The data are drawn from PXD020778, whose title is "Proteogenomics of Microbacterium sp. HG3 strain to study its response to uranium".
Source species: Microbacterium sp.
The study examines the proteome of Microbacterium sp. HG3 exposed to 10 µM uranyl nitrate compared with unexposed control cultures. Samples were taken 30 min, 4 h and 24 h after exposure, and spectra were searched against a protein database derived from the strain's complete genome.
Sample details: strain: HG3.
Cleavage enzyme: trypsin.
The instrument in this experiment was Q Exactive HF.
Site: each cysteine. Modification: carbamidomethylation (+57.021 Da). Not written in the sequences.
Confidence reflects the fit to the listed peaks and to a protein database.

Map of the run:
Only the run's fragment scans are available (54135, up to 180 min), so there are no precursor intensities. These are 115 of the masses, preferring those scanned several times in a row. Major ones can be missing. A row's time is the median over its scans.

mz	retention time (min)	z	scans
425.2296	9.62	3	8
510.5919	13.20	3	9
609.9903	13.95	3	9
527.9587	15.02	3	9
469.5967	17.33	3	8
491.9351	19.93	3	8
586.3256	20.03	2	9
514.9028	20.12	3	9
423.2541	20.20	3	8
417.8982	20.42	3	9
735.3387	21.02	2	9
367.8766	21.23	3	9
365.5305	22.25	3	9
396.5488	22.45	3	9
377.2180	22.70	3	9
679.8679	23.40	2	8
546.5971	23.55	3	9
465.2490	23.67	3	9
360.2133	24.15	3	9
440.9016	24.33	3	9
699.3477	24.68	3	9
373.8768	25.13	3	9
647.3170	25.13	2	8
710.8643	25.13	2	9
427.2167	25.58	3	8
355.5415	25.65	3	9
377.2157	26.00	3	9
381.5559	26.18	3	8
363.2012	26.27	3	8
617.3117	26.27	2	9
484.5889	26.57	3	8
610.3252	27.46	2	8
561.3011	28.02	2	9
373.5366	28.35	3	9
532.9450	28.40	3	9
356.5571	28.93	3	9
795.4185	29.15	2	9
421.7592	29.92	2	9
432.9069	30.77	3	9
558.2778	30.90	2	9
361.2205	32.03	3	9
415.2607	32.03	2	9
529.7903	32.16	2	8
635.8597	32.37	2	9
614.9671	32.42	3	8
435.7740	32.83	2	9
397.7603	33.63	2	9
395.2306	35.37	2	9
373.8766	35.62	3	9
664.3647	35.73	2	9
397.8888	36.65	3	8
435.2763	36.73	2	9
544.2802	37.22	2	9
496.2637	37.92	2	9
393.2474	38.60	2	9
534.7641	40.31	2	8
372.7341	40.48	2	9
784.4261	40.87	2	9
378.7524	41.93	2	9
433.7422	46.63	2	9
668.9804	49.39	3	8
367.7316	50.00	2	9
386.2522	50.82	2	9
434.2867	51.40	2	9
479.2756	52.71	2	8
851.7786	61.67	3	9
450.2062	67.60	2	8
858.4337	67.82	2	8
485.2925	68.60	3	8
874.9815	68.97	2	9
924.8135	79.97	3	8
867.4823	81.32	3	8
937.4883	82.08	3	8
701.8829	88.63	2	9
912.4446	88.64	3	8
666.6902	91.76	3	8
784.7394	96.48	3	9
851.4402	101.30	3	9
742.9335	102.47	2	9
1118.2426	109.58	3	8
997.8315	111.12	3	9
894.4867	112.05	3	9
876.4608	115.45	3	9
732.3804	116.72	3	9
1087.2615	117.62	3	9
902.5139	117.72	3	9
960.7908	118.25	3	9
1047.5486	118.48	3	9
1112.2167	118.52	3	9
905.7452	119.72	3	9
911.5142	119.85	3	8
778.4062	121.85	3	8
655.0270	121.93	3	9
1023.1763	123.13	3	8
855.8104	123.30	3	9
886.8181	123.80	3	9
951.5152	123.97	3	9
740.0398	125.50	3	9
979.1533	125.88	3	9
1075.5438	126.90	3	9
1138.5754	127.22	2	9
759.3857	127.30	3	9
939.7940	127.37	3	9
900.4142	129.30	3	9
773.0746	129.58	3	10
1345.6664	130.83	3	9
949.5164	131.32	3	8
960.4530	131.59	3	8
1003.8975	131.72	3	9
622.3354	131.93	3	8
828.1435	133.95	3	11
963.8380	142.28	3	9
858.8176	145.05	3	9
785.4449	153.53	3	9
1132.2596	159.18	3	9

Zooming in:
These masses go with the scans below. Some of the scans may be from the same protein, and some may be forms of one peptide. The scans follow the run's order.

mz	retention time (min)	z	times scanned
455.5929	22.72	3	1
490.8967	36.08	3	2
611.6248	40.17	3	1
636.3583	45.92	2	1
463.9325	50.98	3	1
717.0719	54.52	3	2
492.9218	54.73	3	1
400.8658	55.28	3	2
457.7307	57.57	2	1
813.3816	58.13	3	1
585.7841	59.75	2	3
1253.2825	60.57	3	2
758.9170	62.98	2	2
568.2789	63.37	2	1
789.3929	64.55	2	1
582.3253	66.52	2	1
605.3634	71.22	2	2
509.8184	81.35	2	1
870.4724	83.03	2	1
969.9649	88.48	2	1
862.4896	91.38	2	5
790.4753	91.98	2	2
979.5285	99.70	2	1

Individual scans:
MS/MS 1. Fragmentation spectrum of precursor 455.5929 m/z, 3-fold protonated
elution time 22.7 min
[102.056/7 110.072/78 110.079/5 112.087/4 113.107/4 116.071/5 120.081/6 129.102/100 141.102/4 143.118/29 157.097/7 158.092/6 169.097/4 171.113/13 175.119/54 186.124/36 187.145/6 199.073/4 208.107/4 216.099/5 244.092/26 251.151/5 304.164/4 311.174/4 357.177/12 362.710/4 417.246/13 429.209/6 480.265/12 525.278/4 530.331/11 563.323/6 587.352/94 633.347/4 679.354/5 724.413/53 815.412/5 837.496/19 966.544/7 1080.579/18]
Peptide matches: {"VGKNELHGLLER": "very high"}
Peaks accounted for: 175.12: y1; 304.16: y2; 417.25: y3; 530.33: y4; 587.35: y5; 724.41: y6; 362.71: y6(2+); 837.50: y7; 966.54: y8; 1080.58: y9; 633.35: y11(2+); 157.10: b2; 158.09: y1-NH3; 129.10: a2; 143.12: int GL-CO; 171.11: int GL; 186.12: int GK; 216.10: int NE-CO; 244.09: int NE; 251.15: int LH; 357.18: int NEL; 429.21: int GKNE; 102.06: imm. E; 110.07: imm. H; 112.09: imm. R-NH3

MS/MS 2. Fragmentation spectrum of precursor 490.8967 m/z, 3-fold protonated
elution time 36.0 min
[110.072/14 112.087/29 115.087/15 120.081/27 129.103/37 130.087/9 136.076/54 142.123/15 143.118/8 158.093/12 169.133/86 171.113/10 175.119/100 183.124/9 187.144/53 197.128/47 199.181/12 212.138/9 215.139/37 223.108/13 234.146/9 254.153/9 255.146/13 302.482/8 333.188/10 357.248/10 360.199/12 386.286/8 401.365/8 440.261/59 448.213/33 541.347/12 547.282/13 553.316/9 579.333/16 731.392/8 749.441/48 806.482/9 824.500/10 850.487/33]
Peptide matches: no peptide assigned

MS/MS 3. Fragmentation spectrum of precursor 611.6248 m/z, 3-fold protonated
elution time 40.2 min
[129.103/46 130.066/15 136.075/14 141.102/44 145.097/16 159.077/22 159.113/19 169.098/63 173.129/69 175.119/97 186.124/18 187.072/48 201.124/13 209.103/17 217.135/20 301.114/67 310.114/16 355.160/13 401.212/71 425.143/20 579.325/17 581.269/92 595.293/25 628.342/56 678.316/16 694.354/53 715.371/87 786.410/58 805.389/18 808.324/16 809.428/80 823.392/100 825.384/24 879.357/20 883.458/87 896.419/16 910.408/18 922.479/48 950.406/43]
Peptide matches: {"GSDHYFTAAPASPENLR": "high"}
Peaks accounted for: 175.12: y1; 628.34: y5; 715.37: y6; 786.41: y7; 883.46: y8; 808.32: b7; 879.36: b8; 950.41: b9; 136.08: imm. Y

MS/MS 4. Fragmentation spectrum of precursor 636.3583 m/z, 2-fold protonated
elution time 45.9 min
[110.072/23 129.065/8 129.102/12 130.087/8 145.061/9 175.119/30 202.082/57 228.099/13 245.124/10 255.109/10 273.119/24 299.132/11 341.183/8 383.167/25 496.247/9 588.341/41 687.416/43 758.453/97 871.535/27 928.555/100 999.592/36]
Peptide matches: {"SGGAAGLAVTIAQR": "very high"}
Peaks accounted for: 175.12: y1; 588.34: y5; 687.42: y6; 758.45: y7; 871.54: y8; 928.56: y9; 999.59: y10; 145.06: b2; 202.08: b3; 273.12: b4; 255.11: b4-H2O; 383.17: b6-H2O; 496.25: b7-H2O; 245.12: a4; 129.07: int GA

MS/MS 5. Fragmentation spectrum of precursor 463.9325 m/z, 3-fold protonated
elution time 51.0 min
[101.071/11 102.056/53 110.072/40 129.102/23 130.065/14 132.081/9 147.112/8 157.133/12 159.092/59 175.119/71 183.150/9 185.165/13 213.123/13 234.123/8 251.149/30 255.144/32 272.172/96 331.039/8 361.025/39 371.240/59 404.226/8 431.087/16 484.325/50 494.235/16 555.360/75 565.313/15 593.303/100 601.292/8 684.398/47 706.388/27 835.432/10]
Peptide matches: {"LHEGGVIEAIVPR": "very high"}
Peaks accounted for: 175.12: y1; 272.17: y2; 371.24: y3; 484.33: y4; 555.36: y5; 684.40: y6; 251.15: b2; 494.24: b5; 593.30: b6; 706.39: b7; 835.43: b8; 255.14: y2-NH3; 565.31: a6; 102.06: imm. E; 110.07: imm. H

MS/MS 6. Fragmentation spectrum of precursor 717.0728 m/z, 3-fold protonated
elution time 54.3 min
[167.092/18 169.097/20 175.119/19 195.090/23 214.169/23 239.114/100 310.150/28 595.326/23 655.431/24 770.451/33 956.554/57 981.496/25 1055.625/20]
Peptide matches: {"THAATLISEGLVSVDGRPVVK": "high"}
Peaks accounted for: 655.43: y6; 770.45: y7; 956.55: y9; 1055.63: y10; 239.11: b2; 310.15: b3; 595.33: b6; 981.50: b10

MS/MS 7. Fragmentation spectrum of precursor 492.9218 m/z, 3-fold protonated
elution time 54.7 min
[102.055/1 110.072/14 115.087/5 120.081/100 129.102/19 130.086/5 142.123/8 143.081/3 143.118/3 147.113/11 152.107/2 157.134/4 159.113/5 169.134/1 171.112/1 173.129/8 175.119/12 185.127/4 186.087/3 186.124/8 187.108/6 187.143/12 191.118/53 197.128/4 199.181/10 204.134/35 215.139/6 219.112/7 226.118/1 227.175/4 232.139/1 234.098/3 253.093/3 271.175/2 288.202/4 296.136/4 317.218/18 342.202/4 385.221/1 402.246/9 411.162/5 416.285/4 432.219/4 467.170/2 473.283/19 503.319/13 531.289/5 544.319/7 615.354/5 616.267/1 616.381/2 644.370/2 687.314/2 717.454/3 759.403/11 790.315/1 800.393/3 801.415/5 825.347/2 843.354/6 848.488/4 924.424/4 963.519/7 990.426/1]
Peptide matches: {"AFGTHDMTLSVIGK": "very high"}
Peaks accounted for: 147.11: y1; 204.13: y2; 317.22: y3; 159.11: y3(2+); 416.29: y4; 503.32: y5; 717.45: y7; 848.49: y8; 963.52: y9; 219.11: b2; 129.10: y1-H2O; 130.09: y1-NH3; 186.12: y2-H2O; 187.11: y2-NH3; 191.12: a2; 143.12: int IG-CO; 171.11: int IG; 187.14: int TL-CO; 197.13: int TL-H2O; 215.14: int TL; 253.09: int HD; 296.14: int GTH; 411.16: int GTHD; 110.07: imm. H; 120.08: imm. F

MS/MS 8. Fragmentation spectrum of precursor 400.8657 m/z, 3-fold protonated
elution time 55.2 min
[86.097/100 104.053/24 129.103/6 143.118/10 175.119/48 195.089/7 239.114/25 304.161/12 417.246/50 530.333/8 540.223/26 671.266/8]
Peptide matches: {"THWDMLLER": "very high"}
Peaks accounted for: 175.12: y1; 304.16: y2; 417.25: y3; 530.33: y4; 239.11: b2; 540.22: b4; 671.27: b5; 86.10: imm. L/I; 104.05: imm. M

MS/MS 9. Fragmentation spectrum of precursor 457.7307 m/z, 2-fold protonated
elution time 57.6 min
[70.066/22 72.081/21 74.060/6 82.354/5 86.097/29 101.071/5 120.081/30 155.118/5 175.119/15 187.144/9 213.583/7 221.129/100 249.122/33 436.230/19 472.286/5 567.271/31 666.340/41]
Peptide matches: {"TFVMFGGR": "very high"}
Peaks accounted for: 175.12: y1; 436.23: y4; 567.27: y5; 666.34: y6; 249.12: b2; 74.06: a1; 221.13: a2; 72.08: imm. V; 120.08: imm. F

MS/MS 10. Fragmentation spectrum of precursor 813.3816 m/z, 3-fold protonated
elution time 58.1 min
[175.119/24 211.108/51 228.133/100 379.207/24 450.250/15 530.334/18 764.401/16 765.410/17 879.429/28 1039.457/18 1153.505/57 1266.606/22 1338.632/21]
Peptide matches: {"VQQGVTM(+15.99)HGFAINCDNSLAGFR": "high"}
Peaks accounted for: 175.12: y1; 379.21: y3; 450.25: y4; 764.40: y7; 879.43: y8; 1039.46: y9; 1153.51: y10; 228.13: b2; 211.11: b2-NH3

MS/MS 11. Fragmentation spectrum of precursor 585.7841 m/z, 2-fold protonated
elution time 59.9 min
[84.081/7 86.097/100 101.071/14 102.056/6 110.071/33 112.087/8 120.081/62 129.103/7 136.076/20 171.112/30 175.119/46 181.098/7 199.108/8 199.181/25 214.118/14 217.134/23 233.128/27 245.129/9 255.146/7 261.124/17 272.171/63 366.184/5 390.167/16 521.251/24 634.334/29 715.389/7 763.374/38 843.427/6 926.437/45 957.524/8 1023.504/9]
Peptide matches: {"FPYELSAGMR": "very high"}
Peaks accounted for: 175.12: y1; 521.25: y5; 261.12: y5(2+); 634.33: y6; 763.37: y7; 926.44: y8; 1023.50: y9; 245.13: b2; 217.13: a2; 390.17: int PYE; 86.10: imm. L/I; 102.06: imm. E; 112.09: imm. R-NH3; 120.08: imm. F; 136.08: imm. Y

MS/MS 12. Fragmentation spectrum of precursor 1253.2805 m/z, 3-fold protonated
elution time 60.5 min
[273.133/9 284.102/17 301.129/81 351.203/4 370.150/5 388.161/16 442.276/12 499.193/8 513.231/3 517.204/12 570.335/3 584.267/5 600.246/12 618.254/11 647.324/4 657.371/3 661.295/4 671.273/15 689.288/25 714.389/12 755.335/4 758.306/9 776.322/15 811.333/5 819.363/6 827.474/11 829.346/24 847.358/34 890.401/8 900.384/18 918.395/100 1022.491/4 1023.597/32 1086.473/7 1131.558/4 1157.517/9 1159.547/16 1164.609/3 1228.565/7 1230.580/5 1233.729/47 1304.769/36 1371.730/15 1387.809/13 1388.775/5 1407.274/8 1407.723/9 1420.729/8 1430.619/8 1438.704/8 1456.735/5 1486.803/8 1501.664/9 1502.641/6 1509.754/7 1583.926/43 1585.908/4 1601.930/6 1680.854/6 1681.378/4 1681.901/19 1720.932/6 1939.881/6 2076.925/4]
Peptide matches: {"YHSETASAAPAAASDAPAQAAHPVT(+79.97)APIPVIGSQPVAR": "very high"}
Peaks accounted for: 442.28: y4; 570.34: y5; 657.37: y6; 714.39: y7; 827.47: y8; 1023.60: y10; 1233.73: y12; 1304.77: y13; 1681.90: y16; 1164.61: y23(2+); 1420.73: y29(2+); 301.13: b2; 388.16: b3; 517.20: b4; 618.25: b5; 689.29: b6; 776.32: b7; 847.36: b8; 918.40: b9; 1086.47: b11; 1157.52: b12; 1228.57: b13; 1430.62: b15; 1501.66: b16; 1939.88: b21; 2076.93: b22; 1387.81: y14-H3PO4; 1583.93: y16-H3PO4; 1371.73: y29-H3PO4(2+); 370.15: b3-H2O; 499.19: b4-H2O; 600.25: b5-H2O; 671.27: b6-H2O; 758.31: b7-H2O; 829.35: b8-H2O; 900.38: b9-H2O; 890.40: b19-H2O(2+); 273.13: a2; 661.30: a6; 819.36: a8; 513.23: int PAAASD

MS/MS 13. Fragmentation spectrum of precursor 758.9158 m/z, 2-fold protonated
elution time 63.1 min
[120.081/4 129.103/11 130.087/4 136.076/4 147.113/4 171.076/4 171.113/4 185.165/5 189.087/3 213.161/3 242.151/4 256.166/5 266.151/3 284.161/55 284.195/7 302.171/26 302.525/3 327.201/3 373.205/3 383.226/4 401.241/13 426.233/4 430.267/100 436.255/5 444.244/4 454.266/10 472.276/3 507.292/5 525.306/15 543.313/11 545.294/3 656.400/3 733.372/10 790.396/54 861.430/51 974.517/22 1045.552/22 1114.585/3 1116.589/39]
Peptide matches: {"STLVAALAGSTDPSVK": "very high"}
Peaks accounted for: 147.11: y1; 430.27: y4; 545.29: y5; 733.37: y7; 790.40: y8; 861.43: y9; 974.52: y10; 1045.55: y11; 1116.59: y12; 189.09: b2; 302.17: b3; 401.24: b4; 472.28: b5; 543.31: b6; 656.40: b7; 129.10: y1-H2O; 130.09: y1-NH3; 171.08: b2-H2O; 284.16: b3-H2O; 383.23: b4-H2O; 454.27: b5-H2O; 525.31: b6-H2O; 171.11: int VA; 185.17: int LV-CO; 213.16: int LV; 242.15: int VAA; 256.17: int AAL; 284.20: int LVA; 327.20: int AALA

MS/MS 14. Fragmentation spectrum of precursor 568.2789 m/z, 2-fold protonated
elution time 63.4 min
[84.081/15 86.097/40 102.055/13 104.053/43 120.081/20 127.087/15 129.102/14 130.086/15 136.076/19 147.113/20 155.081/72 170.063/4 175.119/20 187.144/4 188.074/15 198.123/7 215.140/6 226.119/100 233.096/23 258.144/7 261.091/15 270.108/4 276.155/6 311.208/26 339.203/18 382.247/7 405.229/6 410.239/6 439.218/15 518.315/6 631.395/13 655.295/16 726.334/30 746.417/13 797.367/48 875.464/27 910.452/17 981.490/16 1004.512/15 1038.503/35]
Peptide matches: {"MEEDLLMVR": "very high"}
Peaks accounted for: 175.12: y1; 405.23: y3; 518.32: y4; 631.40: y5; 746.42: y6; 875.46: y7; 1004.51: y8; 261.09: b2; 233.10: a2; 86.10: imm. L/I; 102.06: imm. E; 104.05: imm. M

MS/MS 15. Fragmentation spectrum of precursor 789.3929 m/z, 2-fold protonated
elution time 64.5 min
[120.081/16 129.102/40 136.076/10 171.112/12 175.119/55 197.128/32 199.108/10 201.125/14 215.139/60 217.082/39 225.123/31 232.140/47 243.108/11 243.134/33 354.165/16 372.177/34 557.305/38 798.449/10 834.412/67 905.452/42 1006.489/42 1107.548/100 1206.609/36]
Peptide matches: {"ELEVTTAGGVFSPDR": "very high"}
Peaks accounted for: 175.12: y1; 834.41: y8; 905.45: y9; 1006.49: y10; 1107.55: y11; 1206.61: y12; 243.13: b2; 372.18: b3; 225.12: b2-H2O; 354.17: b3-H2O; 215.14: a2; 201.13: int VT; 120.08: imm. F

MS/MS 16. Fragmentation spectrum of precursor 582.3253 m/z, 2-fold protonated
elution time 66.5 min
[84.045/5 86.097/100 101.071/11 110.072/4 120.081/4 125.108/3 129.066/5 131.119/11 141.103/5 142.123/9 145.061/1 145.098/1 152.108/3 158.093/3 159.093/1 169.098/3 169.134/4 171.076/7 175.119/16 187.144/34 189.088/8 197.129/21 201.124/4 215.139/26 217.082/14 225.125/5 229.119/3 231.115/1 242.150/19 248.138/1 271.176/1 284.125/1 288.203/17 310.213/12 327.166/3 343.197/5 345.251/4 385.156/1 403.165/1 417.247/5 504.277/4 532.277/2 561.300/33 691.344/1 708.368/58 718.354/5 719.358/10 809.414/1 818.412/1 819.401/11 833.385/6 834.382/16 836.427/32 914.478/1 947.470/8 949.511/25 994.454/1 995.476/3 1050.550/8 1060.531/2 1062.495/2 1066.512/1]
Peptide matches: {"LTLQFGSELR": "very high"}
Peaks accounted for: 175.12: y1; 288.20: y2; 417.25: y3; 504.28: y4; 561.30: y5; 708.37: y6; 836.43: y7; 949.51: y8; 1050.55: y9; 215.14: b2; 158.09: y1-NH3; 271.18: y2-NH3; 691.34: y6-NH3; 818.41: y7-H2O; 819.40: y7-NH3; 197.13: b2-H2O; 310.21: b3-H2O; 187.14: a2; 145.06: int GS; 189.09: int SE-CO; 217.08: int SE; 242.15: int LQ; 343.20: int TLQ; 84.05: imm. E-H2O; 86.10: imm. L/I; 101.07: imm. Q; 120.08: imm. F

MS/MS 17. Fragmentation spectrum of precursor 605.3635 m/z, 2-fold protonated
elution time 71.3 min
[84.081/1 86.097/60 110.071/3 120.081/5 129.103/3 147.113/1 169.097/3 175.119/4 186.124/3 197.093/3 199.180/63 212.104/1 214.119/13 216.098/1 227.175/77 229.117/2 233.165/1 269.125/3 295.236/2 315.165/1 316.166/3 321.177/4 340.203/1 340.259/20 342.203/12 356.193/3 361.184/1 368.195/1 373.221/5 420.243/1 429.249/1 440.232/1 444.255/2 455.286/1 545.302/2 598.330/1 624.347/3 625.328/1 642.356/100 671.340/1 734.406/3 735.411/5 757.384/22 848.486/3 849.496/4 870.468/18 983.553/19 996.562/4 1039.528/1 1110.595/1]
Peptide matches: {"LLLLDPTAPTR": "very high"}
Peaks accounted for: 175.12: y1; 373.22: y3; 444.26: y4; 545.30: y5; 642.36: y6; 757.38: y7; 870.47: y8; 983.55: y9; 227.18: b2; 340.26: b3; 356.19: y3-NH3; 624.35: y6-H2O; 625.33: y6-NH3; 199.18: a2; 169.10: int AP; 229.12: int LD; 342.20: int LLD; 455.29: int LLLD; 86.10: imm. L/I

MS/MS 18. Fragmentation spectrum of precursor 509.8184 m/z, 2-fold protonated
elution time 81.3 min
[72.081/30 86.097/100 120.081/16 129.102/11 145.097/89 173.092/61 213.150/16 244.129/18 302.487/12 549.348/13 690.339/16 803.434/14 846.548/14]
Peptide matches: {"TAALLAFALK": "high"}
Peaks accounted for: 549.35: y5; 846.55: y8; 173.09: b2; 244.13: b3; 129.10: y1-H2O; 145.10: a2; 86.10: imm. L/I; 120.08: imm. F

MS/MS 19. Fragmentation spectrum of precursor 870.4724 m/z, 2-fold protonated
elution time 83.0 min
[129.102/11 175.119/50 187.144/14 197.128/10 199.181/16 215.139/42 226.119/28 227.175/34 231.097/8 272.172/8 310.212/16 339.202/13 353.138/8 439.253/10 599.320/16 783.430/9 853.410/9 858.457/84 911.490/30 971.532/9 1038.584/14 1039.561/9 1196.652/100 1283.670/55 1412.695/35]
Peptide matches: {"LLTESPQLPILECAR": "very high"}
Peaks accounted for: 175.12: y1; 858.46: y7; 971.53: y8; 1196.65: y10; 1283.67: y11; 1412.70: y12; 227.18: b2; 310.21: b3-H2O; 439.25: b4-H2O; 199.18: a2; 187.14: int LT-CO; 197.13: int LT-H2O; 215.14: int LT; 226.12: int PQ; 231.10: int TE; 339.20: int PQL

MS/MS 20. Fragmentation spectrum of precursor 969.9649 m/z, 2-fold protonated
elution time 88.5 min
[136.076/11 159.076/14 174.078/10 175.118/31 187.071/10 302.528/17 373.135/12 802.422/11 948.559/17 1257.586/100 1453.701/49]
Peptide matches: {"DALDAPVPGEGDWAGLAER": "high"}
Peaks accounted for: 175.12: y1; 802.42: y7; 1257.59: y12; 1453.70: y14; 187.07: b2; 159.08: a2

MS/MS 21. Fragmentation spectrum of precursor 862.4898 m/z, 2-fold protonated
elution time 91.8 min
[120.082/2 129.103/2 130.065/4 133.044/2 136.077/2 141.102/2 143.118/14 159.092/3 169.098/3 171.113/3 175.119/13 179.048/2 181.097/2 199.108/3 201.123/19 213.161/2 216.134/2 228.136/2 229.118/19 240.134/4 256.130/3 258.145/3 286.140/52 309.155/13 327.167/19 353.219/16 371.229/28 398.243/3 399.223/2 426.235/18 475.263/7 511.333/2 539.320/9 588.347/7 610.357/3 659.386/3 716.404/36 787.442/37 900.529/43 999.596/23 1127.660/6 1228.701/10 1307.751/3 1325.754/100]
Peptide matches: {"LDGIPTQVLAGALTQAR": "very high"}
Peaks accounted for: 175.12: y1; 475.26: y4; 588.35: y5; 659.39: y6; 716.40: y7; 787.44: y8; 900.53: y9; 999.60: y10; 1127.66: y11; 1228.70: y12; 1325.75: y13; 229.12: b2; 286.14: b3; 399.22: b4; 1307.75: y13-H2O; 201.12: a2; 258.15: a3; 371.23: a4; 143.12: int GI-CO; 171.11: int GI; 181.10: int PT-H2O; 199.11: int PT; 213.16: int VL; 228.14: int QV; 309.16: int PTQ-H2O; 327.17: int PTQ; 426.24: int PTQV; 539.32: int PTQVL; 610.36: int PTQVLA

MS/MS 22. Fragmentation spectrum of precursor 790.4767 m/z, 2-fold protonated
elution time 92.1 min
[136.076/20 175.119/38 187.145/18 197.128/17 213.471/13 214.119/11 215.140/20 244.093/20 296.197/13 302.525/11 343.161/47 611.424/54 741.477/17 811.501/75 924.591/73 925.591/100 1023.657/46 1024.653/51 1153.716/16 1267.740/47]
Peptide matches: {"LTVNEVIAEPILIR": "high"}
Peaks accounted for: 175.12: y1; 611.42: y5; 811.50: y7; 924.59: y8; 1023.66: y9; 215.14: b2; 197.13: b2-H2O; 296.20: b3-H2O; 187.15: a2; 214.12: int VN; 244.09: int NE; 343.16: int VNE; 1024.65: y9 isotope

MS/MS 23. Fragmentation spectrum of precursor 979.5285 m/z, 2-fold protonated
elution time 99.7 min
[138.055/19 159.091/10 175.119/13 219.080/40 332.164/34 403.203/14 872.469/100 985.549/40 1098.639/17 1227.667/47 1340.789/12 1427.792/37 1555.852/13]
Peptide matches: {"AM(+15.99)LAQSLEILPIECVVR": "very high"}
Peaks accounted for: 175.12: y1; 872.47: y7; 985.55: y8; 1098.64: y9; 1227.67: y10; 1427.79: y12; 1555.85: y13; 219.08: b2; 332.16: b3; 403.20: b4

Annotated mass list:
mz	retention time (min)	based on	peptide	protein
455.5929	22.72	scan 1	VGKNELHGLLER	Methyltransferase (A0AAJ5SL38)
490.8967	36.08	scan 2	unlabelled	-
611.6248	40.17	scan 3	GSDHYFTAAPASPENLR	Methyltransferase (A0AAJ5SL38)
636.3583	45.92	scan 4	SGGAAGLAVTIAQR	Sugar-binding transcriptional regulator (A0ACD4B9P1)
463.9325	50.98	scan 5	LHEGGVIEAIVPR	Lrp/AsnC family transcriptional regulator (A0ACD4B3A3)
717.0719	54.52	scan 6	THAATLISEGLVSVDGRPVVK	-
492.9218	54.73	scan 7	AFGTHDMTLSVIGK	-
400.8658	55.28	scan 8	THWDMLLER	RNA polymerase-binding protein RbpA (A0ACD4BAW0)
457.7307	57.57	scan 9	TFVMFGGR	ABC transporter ATP-binding protein (A0AAJ5VB97)
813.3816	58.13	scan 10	VQQGVTM(+15.99)HGFAINCDNSLAGFR	-
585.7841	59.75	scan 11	FPYELSAGMR	ATP-binding cassette domain-containing protein (A0ACD4BA43)
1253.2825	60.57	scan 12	YHSETASAAPAAASDAPAQAAHPVT(+79.97)APIPVIGSQPVAR	-
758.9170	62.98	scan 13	STLVAALAGSTDPSVK	ATP-binding cassette domain-containing protein (A0ACD4BA43)
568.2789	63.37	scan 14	MEEDLLMVR	Sugar-binding transcriptional regulator (A0ACD4B9P1)
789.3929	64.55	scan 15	ELEVTTAGGVFSPDR	Methyltransferase (A0AAJ5SL38)
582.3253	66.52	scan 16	LTLQFGSELR	-
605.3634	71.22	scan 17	LLLLDPTAPTR	-
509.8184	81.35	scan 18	TAALLAFALK	-
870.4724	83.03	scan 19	LLTESPQLPILECAR	Lrp/AsnC family transcriptional regulator (A0ACD4B3A3)
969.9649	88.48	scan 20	DALDAPVPGEGDWAGLAER	-
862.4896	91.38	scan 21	LDGIPTQVLAGALTQAR	-
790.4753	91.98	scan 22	LTVNEVIAEPILIR	ATP-binding cassette domain-containing protein (A0ACD4BA43)
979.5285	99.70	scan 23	AM(+15.99)LAQSLEILPIECVVR	-

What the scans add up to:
- Scans 1, 3 and 15: 3 peptides of Methyltransferase (PWF71_09510, A0AAJ5SL38, Microbacterium maritypicum). These scans cover residues 2-18, 28-42 and 136-147 of its 213 residues.
- Scans 4 and 14: 2 peptides of Sugar-binding transcriptional regulator (NMQ05_07525, A0ACD4B9P1, Microbacterium maritypicum). These scans cover residues 1-9 and 147-160 of its 311 residues.
- Scans 5 and 19: 2 peptides of Lrp/AsnC family transcriptional regulator (NMQ05_12720, A0ACD4B3A3, Microbacterium maritypicum). These scans cover residues 13-27 and 43-55 of its 162 residues.
- Scans 11, 13 and 22: 3 peptides of ATP-binding cassette domain-containing protein (NMQ05_07975, A0ACD4BA43, Microbacterium maritypicum). These scans cover residues 54-69, 111-124 and 154-163 of its 257 residues.